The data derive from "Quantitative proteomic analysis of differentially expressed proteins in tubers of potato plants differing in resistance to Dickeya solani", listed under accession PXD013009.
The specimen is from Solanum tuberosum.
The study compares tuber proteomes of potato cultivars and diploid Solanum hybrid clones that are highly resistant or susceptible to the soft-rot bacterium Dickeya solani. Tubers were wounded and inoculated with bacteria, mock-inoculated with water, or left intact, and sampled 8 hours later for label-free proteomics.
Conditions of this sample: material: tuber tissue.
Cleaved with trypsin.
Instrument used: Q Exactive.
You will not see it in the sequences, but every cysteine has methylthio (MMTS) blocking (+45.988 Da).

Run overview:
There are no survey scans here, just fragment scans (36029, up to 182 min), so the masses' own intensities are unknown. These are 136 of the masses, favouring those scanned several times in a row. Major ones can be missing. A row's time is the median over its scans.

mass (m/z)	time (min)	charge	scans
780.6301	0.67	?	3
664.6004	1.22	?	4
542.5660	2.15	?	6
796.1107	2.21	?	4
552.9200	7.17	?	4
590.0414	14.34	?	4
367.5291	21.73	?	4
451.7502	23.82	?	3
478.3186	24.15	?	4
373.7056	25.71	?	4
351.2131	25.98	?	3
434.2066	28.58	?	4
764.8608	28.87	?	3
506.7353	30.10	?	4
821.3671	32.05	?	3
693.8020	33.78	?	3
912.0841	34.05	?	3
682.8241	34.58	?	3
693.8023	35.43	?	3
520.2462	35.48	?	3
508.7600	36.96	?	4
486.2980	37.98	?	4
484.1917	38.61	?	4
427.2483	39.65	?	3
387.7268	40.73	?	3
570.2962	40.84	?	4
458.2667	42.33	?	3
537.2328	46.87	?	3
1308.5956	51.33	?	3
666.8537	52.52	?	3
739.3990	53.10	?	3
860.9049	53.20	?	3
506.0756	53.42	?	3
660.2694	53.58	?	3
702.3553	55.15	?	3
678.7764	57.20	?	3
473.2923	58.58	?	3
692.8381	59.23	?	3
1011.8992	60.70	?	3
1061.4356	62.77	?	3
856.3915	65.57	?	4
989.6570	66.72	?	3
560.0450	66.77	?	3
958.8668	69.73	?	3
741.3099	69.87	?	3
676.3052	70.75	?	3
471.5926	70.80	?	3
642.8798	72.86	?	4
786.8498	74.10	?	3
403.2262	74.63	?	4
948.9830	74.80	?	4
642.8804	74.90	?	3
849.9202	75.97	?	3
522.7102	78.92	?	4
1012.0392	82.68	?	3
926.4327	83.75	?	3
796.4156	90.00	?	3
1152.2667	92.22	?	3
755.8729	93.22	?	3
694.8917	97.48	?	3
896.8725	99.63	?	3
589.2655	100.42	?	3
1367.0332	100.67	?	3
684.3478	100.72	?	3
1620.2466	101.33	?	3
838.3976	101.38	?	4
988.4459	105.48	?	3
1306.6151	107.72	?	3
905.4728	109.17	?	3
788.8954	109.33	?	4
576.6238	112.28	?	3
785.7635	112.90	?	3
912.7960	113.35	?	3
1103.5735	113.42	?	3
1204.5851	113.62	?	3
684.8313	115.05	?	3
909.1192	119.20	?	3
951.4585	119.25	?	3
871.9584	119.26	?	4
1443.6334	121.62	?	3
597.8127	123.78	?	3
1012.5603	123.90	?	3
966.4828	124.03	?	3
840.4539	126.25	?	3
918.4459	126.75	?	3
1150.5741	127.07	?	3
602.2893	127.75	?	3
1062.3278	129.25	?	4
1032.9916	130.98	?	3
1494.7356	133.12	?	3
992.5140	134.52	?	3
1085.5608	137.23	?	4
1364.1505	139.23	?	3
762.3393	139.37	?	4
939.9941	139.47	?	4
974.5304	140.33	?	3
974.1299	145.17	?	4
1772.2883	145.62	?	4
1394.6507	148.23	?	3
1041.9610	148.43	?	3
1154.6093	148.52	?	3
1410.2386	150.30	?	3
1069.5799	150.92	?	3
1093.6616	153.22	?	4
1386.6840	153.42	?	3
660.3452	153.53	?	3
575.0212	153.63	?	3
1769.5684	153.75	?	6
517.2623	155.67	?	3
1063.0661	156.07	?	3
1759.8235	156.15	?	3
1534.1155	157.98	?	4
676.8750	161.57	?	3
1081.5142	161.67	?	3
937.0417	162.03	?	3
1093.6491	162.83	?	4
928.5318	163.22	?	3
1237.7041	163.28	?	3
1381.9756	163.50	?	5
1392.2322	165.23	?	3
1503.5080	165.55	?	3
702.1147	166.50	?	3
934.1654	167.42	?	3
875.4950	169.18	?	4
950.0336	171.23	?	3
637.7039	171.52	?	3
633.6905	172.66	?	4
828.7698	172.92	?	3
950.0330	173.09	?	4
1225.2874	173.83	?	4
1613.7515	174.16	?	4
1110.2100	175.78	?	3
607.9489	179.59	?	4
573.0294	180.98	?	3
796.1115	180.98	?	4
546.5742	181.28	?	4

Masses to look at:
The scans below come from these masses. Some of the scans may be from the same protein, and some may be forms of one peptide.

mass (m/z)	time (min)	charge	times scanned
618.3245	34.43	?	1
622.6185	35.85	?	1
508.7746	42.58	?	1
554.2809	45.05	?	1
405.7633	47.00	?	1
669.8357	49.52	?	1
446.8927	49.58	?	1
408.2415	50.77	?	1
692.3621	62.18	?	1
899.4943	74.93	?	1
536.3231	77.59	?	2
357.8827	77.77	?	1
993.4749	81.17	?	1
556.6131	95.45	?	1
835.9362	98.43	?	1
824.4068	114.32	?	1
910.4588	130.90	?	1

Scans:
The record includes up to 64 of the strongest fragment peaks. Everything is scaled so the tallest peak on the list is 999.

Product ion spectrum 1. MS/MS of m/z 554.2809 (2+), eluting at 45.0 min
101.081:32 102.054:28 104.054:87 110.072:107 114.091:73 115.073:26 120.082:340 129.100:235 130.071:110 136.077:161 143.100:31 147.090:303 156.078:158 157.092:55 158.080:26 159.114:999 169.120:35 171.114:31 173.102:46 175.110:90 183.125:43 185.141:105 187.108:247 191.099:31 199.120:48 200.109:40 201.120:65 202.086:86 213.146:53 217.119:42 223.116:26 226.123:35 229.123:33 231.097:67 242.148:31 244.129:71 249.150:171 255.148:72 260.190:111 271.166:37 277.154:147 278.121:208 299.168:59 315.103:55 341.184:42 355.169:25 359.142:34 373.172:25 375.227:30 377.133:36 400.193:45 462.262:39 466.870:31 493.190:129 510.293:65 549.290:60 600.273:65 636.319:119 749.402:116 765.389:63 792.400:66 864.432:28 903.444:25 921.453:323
Fragment matches: 375.227 is y3 +DLK, 462.262 is y4 +S, 549.290 is y5 +S, 636.319 is y6 +S, 749.402 is y7 +L, 864.432 is y8 +D, 921.453 is y9 +G, 187.108 is b2 +SV, 244.129 is b3 +G, 903.444 is y9-H2O, 159.114 is a2, 373.172 is internal-GDLS, 377.133 is internal-SSSD
Best hit: SVGDLSSSDLK [0.99]
Protein: Phosphoglycerate kinase (LOC102577647, M1C004)

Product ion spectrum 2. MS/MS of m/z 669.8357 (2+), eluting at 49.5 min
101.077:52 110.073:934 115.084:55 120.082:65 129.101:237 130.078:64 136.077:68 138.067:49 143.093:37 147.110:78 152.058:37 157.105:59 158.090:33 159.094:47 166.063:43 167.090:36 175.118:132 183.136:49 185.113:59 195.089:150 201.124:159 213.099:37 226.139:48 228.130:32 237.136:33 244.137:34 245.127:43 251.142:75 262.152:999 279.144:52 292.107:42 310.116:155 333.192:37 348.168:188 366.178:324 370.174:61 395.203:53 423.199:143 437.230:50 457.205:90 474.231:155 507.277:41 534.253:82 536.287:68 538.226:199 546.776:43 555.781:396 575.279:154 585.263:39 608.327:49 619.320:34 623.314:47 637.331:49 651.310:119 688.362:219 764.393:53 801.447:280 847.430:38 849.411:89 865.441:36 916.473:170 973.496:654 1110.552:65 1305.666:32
Fragment matches: 175.118 is y1 +R, 262.152 is y2 +S, 474.231 is y4 +PD, 575.279 is y5 +T, 688.362 is y6 +L, 801.447 is y7 +I, 916.473 is y8 +D, 973.496 is y9 +G, 1110.552 is y10 +H, 555.781 is y10(2+), 366.178 is b3 +DIH, 423.199 is b4 +G, 538.226 is b5 +D, 651.310 is b6 +I, 764.393 is b7 +L, 865.441 is b8 +T, 244.137 is y2-H2O, 245.127 is y2-NH3, 457.205 is y4-NH3, 546.776 is y10-H2O(2+), 348.168 is b3-H2O, 847.430 is b8-H2O, 201.124 is a2, 395.203 is a4, 623.314 is a6, 195.089 is internal-HG, 310.116 is internal-HGD, 110.073 is immonium H
Best hit: DIHGDILTPDSR [0.99]
Protein: Miraculin (KY290_018038, A0ABQ7VFX8)

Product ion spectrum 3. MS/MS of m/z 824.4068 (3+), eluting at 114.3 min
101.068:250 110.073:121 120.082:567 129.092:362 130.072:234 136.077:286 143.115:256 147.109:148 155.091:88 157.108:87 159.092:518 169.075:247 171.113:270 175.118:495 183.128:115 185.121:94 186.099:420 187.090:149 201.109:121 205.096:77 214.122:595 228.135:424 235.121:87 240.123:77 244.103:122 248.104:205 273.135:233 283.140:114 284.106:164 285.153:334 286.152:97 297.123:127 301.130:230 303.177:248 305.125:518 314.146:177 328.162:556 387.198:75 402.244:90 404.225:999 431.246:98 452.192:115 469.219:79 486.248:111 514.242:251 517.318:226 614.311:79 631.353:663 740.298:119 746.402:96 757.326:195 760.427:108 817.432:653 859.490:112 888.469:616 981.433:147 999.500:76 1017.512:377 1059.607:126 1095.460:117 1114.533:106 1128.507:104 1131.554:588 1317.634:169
Fragment matches: 175.118 is y1 +R, 402.244 is y3 +LN, 981.433 is y7, 1128.507 is y8 +F, 314.146 is b3 +GQQ, 157.108 is y1-H2O, 297.123 is b3-NH3, 286.152 is a3, 110.073 is immonium H, 120.082 is immonium F, 136.077 is immonium Y, 159.092 is immonium W
Best hit: GQQIAENPHAALLFYWDDLNR [0.90]
Protein: NAD(P)H-hydrate epimerase (LOC102580598, M1CA87)

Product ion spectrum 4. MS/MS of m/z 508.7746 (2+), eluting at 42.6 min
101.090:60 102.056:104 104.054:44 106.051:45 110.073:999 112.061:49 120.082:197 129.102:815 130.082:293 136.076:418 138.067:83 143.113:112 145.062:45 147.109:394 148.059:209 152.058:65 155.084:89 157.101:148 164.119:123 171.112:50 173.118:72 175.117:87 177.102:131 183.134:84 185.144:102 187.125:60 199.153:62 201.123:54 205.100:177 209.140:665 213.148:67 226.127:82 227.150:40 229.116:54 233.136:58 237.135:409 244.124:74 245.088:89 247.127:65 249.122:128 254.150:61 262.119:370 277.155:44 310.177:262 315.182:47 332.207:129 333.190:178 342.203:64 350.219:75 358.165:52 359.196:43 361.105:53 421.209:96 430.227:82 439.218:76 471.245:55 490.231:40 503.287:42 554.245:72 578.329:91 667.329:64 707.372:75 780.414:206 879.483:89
Fragment matches: 310.177 is y2 +YK, 439.218 is y3 +E, 554.245 is y4 +D, 667.329 is y5 +L, 780.414 is y6 +L, 879.483 is y7 +V, 237.135 is b2 +HV, 350.219 is b3 +L, 578.329 is b5 +LD, 707.372 is b6 +E, 129.102 is y1-H2O, 421.209 is y3-H2O, 332.207 is b3-H2O, 209.140 is a2, 342.203 is internal-LLD, 471.245 is internal-LLDE, 102.056 is immonium E, 110.073 is immonium H, 136.076 is immonium Y
Best hit: HVLLDEYK [0.99]
Protein: NAD(P)H-hydrate epimerase (LOC102580598, M1CA87)

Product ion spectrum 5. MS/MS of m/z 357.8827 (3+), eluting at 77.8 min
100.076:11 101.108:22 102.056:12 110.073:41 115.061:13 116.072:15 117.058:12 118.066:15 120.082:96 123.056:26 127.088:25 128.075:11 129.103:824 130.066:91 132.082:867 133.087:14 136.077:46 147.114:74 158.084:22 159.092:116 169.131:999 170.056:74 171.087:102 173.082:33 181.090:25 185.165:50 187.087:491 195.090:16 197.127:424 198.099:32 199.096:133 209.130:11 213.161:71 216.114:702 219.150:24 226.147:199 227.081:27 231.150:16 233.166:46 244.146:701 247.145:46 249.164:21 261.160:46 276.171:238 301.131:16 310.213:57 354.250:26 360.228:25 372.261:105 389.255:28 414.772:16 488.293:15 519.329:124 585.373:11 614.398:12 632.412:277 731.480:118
Fragment matches: 147.114 is y1 +K, 372.261 is y3 +KP, 519.329 is y4 +F, 632.412 is y5 +I, 731.480 is y6 +V, 414.772 is y7(2+) +P, 129.103 is y1-H2O, 354.250 is y3-H2O, 216.114 is a2, 310.213 is internal-PVI, 360.228 is internal-VIF, 389.255 is internal-IFK, 585.373 is internal-PVIFK, 101.108 is immonium K, 120.082 is immonium F, 159.092 is immonium W
Best hit: GWPVIFKPK [0.95]
Protein: Miraculin (KY290_018038, A0ABQ7VFX8)

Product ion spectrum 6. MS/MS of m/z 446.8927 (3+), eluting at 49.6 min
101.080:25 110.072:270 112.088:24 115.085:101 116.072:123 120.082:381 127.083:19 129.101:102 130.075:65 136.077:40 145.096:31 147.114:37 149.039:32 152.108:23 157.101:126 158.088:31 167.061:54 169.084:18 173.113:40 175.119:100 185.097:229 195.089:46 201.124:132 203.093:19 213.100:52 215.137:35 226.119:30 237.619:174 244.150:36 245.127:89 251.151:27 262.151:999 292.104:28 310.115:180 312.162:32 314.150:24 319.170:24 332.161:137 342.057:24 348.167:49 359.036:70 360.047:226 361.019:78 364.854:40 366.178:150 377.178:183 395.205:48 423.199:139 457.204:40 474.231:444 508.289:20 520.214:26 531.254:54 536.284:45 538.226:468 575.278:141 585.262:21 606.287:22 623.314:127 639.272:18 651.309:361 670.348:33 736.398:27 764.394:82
Same neutral mass as scan 2, in a different charge state and at about the same time. Shared peaks include that scan's b4, b5, b6, b7, y1, y2, y4 and y5.
Fragment matches: 175.119 is y1 +R, 262.151 is y2 +S, 377.178 is y3 +D, 474.231 is y4 +P, 237.619 is y4(2+), 575.278 is y5 +T, 366.178 is b3 +DIH, 423.199 is b4 +G, 538.226 is b5 +D, 651.309 is b6 +I, 764.394 is b7 +L, 245.127 is y2-NH3, 457.204 is y4-NH3, 670.348 is y6-H2O, 348.167 is b3-H2O, 520.214 is b5-H2O, 201.124 is a2, 395.205 is a4, 623.314 is a6, 736.398 is a7, 195.089 is internal-HG, 215.137 is internal-LT, 251.151 is internal-IH, 310.115 is internal-HGD, 110.072 is immonium H, 112.088 is immonium R-NH3
Best hit: DIHGDILTPDSR [0.99]
Protein: Miraculin (KY290_018038, A0ABQ7VFX8)

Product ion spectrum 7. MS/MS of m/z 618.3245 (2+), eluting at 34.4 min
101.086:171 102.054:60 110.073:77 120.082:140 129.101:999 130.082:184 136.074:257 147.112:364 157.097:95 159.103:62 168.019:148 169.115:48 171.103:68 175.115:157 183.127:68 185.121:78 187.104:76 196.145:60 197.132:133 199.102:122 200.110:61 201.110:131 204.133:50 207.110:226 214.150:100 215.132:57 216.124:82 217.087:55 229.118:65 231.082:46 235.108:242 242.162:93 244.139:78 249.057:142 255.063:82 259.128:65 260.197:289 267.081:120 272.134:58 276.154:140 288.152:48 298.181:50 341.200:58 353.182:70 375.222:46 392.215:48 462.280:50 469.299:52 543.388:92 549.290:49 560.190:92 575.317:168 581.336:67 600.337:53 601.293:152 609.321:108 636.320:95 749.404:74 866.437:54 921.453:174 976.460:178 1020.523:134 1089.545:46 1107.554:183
Relative to scan 1, the neutral mass is about 128.09 Da heavier. Recurring here: scan 1's y3, y5, y6, y7 and y9.
Fragment matches: 147.112 is y1 +K, 260.197 is y2 +L, 375.222 is y3 +D, 549.290 is y5 +SS, 636.320 is y6 +S, 749.404 is y7 +L, 921.453 is y9 +GD, 1020.523 is y10 +V, 1107.554 is y11 +S, 600.337 is b6, 976.460 is b10, 1089.545 is b11 +L, 129.101 is y1-H2O, 609.321 is precursor-H2O(2+)
Best hit: KSVGDLSSSDLK [0.99]
Protein: Phosphoglycerate kinase (LOC102577647, M1C004)

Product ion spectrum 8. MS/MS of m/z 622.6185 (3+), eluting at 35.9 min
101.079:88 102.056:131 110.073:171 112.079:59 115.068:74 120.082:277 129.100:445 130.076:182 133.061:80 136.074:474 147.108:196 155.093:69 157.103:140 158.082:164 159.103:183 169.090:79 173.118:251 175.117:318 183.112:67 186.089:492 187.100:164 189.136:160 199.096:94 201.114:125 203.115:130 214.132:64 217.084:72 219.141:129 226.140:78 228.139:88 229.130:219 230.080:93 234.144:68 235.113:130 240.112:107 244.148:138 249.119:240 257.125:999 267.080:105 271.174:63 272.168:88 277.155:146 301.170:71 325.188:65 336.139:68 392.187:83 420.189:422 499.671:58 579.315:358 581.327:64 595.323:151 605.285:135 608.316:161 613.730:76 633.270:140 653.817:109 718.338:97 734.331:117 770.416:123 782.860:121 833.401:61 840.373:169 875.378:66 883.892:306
Fragment matches: 175.117 is y1 +R, 272.168 is y2 +P, 653.817 is y10(2+), 718.338 is y11(2+) +E, 782.860 is y12(2+) +E, 840.373 is y13(2+) +D, 883.892 is y14(2+) +S, 875.378 is y14-NH3(2+), 102.056 is immonium E, 110.073 is immonium H, 120.082 is immonium F, 136.074 is immonium Y
Best hit: VSDEESEQYFHSRPR [0.99]
Protein: NAD(P)H-hydrate epimerase (LOC102580598, M1CA87)

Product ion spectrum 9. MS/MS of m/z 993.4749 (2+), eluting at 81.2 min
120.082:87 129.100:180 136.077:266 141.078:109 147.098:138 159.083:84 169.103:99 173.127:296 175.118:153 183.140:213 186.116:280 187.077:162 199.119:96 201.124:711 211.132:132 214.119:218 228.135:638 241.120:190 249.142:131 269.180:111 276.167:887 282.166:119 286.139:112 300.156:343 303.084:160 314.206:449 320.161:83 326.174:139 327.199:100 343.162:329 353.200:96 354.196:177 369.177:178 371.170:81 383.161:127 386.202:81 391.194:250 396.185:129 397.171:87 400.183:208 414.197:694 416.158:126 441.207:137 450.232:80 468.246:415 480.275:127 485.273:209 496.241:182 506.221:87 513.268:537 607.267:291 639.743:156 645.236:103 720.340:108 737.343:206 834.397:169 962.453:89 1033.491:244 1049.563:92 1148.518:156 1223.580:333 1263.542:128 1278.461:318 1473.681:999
Fragment matches: 175.118 is y1 +R, 276.167 is y2 +T, 391.194 is y3 +D, 506.221 is y4 +D, 607.267 is y5 +T, 834.397 is y7 +NI, 962.453 is y8 +Q, 1033.491 is y9 +A, 1148.518 is y10 +D, 1263.542 is y11 +D, 1473.681 is y13 +PL, 737.343 is y13(2+), 300.156 is b3 +ADL, 414.197 is b4 +N, 513.268 is b5 +V, 396.185 is b4-H2O, 397.171 is b4-NH3, 496.241 is b5-NH3, 386.202 is a4, 485.273 is a5, 343.162 is internal-DLN
Best hit: ADLNVPLDDAQNITDDTR [0.99]
Protein: Phosphoglycerate kinase (LOC102577647, M1C004)

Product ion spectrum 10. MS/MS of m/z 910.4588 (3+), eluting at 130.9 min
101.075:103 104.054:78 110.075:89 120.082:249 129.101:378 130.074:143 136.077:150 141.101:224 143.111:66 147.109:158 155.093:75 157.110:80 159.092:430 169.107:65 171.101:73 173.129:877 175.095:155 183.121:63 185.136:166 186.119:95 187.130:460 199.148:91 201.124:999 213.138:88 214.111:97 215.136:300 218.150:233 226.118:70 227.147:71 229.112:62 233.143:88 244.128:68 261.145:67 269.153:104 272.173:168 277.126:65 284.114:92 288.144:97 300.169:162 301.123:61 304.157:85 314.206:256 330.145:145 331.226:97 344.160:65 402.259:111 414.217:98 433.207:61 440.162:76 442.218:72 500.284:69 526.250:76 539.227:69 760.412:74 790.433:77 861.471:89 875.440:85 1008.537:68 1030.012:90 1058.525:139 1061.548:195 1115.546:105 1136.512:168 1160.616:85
Fragment matches: 218.150 is y2 +AK, 790.433 is y8, 861.471 is y9 +A, 1008.537 is y10 +F, 1030.012 is y19(2+), 1058.525 is y20(2+) +G, 1115.546 is y21(2+) +N, 201.124 is b2 +TV, 314.206 is b3 +I, 500.284 is b4 +W, 129.101 is y1-H2O, 173.129 is a2, 414.217 is internal-IWN, 433.207 is internal-GVFE, 104.054 is immonium M, 120.082 is immonium F, 159.092 is immonium W
Best hit: TVIWNGPMGVFEFDKFATGTEAIAK [0.90]
Protein: a variant or close relative of Phosphoglycerate kinase (LOC102577647, M1C004)

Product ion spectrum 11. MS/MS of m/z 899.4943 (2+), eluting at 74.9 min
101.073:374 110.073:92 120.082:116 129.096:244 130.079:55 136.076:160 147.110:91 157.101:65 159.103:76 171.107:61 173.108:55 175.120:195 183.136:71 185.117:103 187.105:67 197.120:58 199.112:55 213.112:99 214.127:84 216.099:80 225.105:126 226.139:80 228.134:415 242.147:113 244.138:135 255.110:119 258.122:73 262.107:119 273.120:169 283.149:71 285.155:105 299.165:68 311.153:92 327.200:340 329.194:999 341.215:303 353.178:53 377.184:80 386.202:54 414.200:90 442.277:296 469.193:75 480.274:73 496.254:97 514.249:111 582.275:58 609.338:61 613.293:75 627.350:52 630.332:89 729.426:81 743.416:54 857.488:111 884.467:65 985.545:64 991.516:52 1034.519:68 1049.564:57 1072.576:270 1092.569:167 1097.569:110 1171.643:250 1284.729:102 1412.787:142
Fragment matches: 175.120 is y1 +R, 329.194 is y3 +PG, 442.277 is y4 +I, 729.426 is y7 +STV, 857.488 is y8 +Q, 985.545 is y9 +Q, 1072.576 is y10 +S, 1171.643 is y11 +V, 1284.729 is y12 +I, 1412.787 is y14 +GA, 273.120 is b3 +GSQ, 386.202 is b4 +I, 627.350 is b7 +GAI, 255.110 is b3-H2O, 496.254 is b6-H2O, 609.338 is b7-H2O
Best hit: GSQIGAIVSQQSTVIPGR [0.99]
Protein: NAD(P)H-hydrate epimerase (LOC102580598, M1CA87)

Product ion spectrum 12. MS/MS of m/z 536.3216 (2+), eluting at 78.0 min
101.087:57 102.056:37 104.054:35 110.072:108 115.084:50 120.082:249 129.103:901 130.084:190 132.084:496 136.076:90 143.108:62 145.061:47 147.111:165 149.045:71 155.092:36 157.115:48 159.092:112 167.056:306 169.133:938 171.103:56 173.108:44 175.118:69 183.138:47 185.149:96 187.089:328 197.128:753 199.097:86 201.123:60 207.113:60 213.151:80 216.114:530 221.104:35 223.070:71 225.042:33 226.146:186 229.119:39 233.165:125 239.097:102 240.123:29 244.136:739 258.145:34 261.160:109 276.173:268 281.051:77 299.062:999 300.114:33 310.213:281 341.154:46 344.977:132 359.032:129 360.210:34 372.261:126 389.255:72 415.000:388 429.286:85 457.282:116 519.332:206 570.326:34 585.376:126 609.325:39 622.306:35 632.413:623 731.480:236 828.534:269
Same neutral mass as scan 5, at another charge and at about the same time. Recurring here: scan 5's y1, y3, y4, y5 and y6.
Fragment matches: 147.111 is y1 +K, 372.261 is y3 +KP, 519.332 is y4 +F, 632.413 is y5 +I, 731.480 is y6 +V, 828.534 is y7 +P, 129.103 is y1-H2O, 130.084 is y1-NH3, 216.114 is a2, 310.213 is internal-PVI, 389.255 is internal-IFK, 457.282 is internal-PVIF, 585.376 is internal-PVIFK, 120.082 is immonium F, 159.092 is immonium W
Best hit: GWPVIFKPK [0.90]
Protein: Miraculin (KY290_018038, A0ABQ7VFX8)

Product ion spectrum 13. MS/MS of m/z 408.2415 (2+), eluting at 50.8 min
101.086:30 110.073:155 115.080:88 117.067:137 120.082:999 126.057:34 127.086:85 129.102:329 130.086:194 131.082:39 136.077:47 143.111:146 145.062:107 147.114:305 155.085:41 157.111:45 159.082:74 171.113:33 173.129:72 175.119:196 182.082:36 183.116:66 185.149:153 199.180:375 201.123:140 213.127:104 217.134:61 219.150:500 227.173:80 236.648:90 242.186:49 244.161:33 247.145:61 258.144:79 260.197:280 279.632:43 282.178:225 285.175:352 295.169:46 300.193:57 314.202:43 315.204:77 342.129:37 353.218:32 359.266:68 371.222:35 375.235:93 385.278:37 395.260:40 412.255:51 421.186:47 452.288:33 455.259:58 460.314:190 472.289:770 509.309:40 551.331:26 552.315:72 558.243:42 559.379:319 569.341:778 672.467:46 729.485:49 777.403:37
Fragment matches: 175.119 is y1 +R, 375.235 is y3 +SI, 472.289 is y4 +P, 236.648 is y4(2+), 569.341 is y5 +P, 285.175 is y5(2+), 247.145 is b2 +FV, 455.259 is y4-NH3, 551.331 is y5-H2O, 552.315 is y5-NH3, 219.150 is a2, 173.129 is internal-SI-CO, 201.123 is internal-SI, 120.082 is immonium F
Best hit: FVPPSIR [0.65]
Protein: NAD(P)H-hydrate epimerase (LOC102580598, M1CA87), if the peptide is right

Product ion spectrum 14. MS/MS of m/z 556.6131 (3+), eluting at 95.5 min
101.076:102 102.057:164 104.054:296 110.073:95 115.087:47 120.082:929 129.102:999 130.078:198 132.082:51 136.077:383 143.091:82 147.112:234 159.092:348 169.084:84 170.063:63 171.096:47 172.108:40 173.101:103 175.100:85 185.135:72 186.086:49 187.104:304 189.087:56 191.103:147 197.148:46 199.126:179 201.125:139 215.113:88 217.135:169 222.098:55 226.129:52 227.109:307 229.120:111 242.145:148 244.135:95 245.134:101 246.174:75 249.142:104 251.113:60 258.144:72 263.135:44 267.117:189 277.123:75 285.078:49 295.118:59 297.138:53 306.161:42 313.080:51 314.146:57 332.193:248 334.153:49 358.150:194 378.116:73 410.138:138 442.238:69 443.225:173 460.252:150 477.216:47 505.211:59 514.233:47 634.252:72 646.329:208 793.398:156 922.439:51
Fragment matches: 147.112 is y1 +K, 332.193 is y3 +GQ, 460.252 is y4 +Q, 646.329 is y5 +W, 793.398 is y6 +F, 922.439 is y7 +E, 129.102 is y1-H2O, 258.144 is y2-NH3, 442.238 is y4-H2O, 443.225 is y4-NH3, 226.129 is b4-NH3(2+), 314.146 is internal-QGQ, 505.211 is internal-PEMF, 634.252 is internal-PEMFE, 104.054 is immonium M, 120.082 is immonium F, 159.092 is immonium W
Best hit: LKPEMFEFWQGQK [0.99]
Protein: NAD(P)H-hydrate epimerase (LOC102580598, M1CA87)

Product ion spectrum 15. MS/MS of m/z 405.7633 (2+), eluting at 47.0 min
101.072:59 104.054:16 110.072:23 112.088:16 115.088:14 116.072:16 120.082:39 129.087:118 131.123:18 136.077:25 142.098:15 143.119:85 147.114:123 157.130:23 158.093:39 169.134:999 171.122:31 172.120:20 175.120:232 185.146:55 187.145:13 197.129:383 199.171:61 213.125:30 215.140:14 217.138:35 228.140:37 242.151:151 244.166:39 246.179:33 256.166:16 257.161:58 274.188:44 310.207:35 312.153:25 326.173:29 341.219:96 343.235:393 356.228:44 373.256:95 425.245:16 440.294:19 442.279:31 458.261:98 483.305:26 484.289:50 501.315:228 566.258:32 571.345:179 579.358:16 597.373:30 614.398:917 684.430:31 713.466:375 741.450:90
Fragment matches: 175.120 is y1 +R, 274.188 is y2 +V, 373.256 is y3 +V, 501.315 is y4 +Q, 614.398 is y5 +L, 713.466 is y6 +V, 197.129 is b2 +PV, 158.093 is y1-NH3, 257.161 is y2-NH3, 356.228 is y3-NH3, 483.305 is y4-H2O, 484.289 is y4-NH3, 597.373 is y5-NH3, 169.134 is a2, 242.151 is internal-LQ, 341.219 is internal-VLQ, 101.072 is immonium Q, 112.088 is immonium R-NH3
Best hit: PVLQVVR [0.99]
Protein: Miraculin (KY290_018038, A0ABQ7VFX8)

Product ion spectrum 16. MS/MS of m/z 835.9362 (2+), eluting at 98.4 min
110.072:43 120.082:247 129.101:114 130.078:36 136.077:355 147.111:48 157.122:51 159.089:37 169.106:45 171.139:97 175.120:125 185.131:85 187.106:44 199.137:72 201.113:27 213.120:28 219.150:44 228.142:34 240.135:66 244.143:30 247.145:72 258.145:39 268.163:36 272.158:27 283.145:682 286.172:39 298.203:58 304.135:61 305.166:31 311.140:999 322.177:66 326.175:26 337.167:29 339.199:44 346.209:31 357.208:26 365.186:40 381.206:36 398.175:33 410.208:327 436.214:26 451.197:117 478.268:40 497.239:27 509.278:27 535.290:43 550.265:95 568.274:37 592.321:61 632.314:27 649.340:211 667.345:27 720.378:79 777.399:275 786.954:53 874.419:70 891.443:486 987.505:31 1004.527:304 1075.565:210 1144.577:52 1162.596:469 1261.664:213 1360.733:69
Fragment matches: 175.120 is y1 +R, 592.321 is y6, 649.340 is y7 +G, 720.378 is y8 +A, 777.399 is y9 +G, 891.443 is y10 +N, 1004.527 is y11 +I, 1075.565 is y12 +A, 1162.596 is y13 +S, 1261.664 is y14 +V, 1360.733 is y15 +V, 311.140 is b2 +YF, 410.208 is b3 +V, 509.278 is b4 +V, 667.345 is b6 +SA, 632.314 is y7-NH3, 874.419 is y10-NH3, 987.505 is y11-NH3, 1144.577 is y13-H2O, 283.145 is a2, 187.106 is internal-VS, 219.150 is internal-FV-CO, 240.135 is internal-VSA-H2O, 247.145 is internal-FV, 258.145 is internal-VSA, 272.158 is internal-SAI, 120.082 is immonium F, 136.077 is immonium Y
Best hit: YFVVSAINGAGGGGVFR [0.99]
Protein: Miraculin (KY290_018038, A0ABQ7VFX8)

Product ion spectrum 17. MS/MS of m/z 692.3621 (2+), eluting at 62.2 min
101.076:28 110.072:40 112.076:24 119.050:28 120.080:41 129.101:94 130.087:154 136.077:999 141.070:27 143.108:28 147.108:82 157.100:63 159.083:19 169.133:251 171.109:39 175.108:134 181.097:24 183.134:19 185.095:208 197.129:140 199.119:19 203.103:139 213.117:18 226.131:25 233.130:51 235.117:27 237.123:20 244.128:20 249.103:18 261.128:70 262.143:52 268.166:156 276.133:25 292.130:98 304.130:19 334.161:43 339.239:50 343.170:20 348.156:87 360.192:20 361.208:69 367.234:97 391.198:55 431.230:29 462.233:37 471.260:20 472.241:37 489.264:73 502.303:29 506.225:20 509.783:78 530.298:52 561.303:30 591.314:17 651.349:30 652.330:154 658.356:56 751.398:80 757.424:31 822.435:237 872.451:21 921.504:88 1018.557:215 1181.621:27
Fragment matches: 262.143 is y2 +DK, 361.208 is y3 +V, 489.264 is y4 +Q, 652.330 is y5 +Y, 751.398 is y6 +V, 822.435 is y7 +A, 921.504 is y8 +V, 1018.557 is y9 +P, 509.783 is y9(2+), 1181.621 is y10 +Y, 591.314 is y10(2+), 203.103 is b2 +TT, 129.101 is y1-H2O, 130.087 is y1-NH3, 244.128 is y2-H2O, 471.260 is y4-H2O, 472.241 is y4-NH3, 185.095 is b2-H2O, 348.156 is b3-H2O, 175.108 is a2, 169.133 is internal-PV-CO, 197.129 is internal-PV, 268.166 is internal-PVA, 292.130 is internal-YQ, 360.192 is internal-YPV, 367.234 is internal-PVAV, 391.198 is internal-VYQ, 431.230 is internal-YPVA, 462.233 is internal-AVYQ, 506.225 is internal-YQVD, 530.298 is internal-PVAVY, 658.356 is internal-PVAVYQ, 136.077 is immonium Y
Best hit: TTYPVAVYQVDK [0.99]
Protein: FAS1 domain-containing protein (KY290_031683, A0ABQ7UDB8)

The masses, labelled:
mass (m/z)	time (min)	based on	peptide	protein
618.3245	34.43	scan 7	KSVGDLSSSDLK	Phosphoglycerate kinase (M1C004)
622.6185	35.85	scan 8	VSDEESEQYFHSRPR	NAD(P)H-hydrate epimerase (M1CA87)
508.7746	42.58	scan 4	HVLLDEYK	NAD(P)H-hydrate epimerase (M1CA87)
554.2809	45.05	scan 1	SVGDLSSSDLK	Phosphoglycerate kinase (M1C004)
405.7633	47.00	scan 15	PVLQVVR	Miraculin (A0ABQ7VFX8)
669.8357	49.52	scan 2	DIHGDILTPDSR	Miraculin (A0ABQ7VFX8)
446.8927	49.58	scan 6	DIHGDILTPDSR	Miraculin (A0ABQ7VFX8)
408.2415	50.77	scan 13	FVPPSIR (uncertain)	NAD(P)H-hydrate epimerase (M1CA87), if the peptide is right
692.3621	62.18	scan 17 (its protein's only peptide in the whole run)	TTYPVAVYQVDK	FAS1 domain-containing protein (A0ABQ7UDB8) (rests on one peptide)
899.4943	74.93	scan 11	GSQIGAIVSQQSTVIPGR	NAD(P)H-hydrate epimerase (M1CA87)
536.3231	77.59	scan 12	GWPVIFKPK	Miraculin (A0ABQ7VFX8)
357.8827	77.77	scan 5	GWPVIFKPK	Miraculin (A0ABQ7VFX8)
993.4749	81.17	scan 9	ADLNVPLDDAQNITDDTR	Phosphoglycerate kinase (M1C004)
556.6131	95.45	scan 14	LKPEMFEFWQGQK	NAD(P)H-hydrate epimerase (M1CA87)
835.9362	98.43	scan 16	YFVVSAINGAGGGGVFR	Miraculin (A0ABQ7VFX8)
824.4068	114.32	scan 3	GQQIAENPHAALLFYWDDLNR	NAD(P)H-hydrate epimerase (M1CA87)
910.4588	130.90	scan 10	TVIWNGPMGVFEFDKFATGTEAIAK	a variant or close relative of Phosphoglycerate kinase (M1C004)

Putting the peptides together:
- Scans 1, 7, 9 and 10: 4 peptides of Phosphoglycerate kinase (LOC102577647, M1C004) or of its close relatives.
- Scans 2, 5, 6, 12, 15 and 16: 4 peptides of Miraculin (KY290_018038, A0ABQ7VFX8). These scans cover residues 27-62 and 88-96 of its 216 residues.
- Scans 3, 4, 8, 11 and 14: 5 peptides of NAD(P)H-hydrate epimerase (LOC102580598, M1CA87). These scans cover residues 392-412, 423-463 and 486-498 of its 525 residues. Scan 13 may belong here too.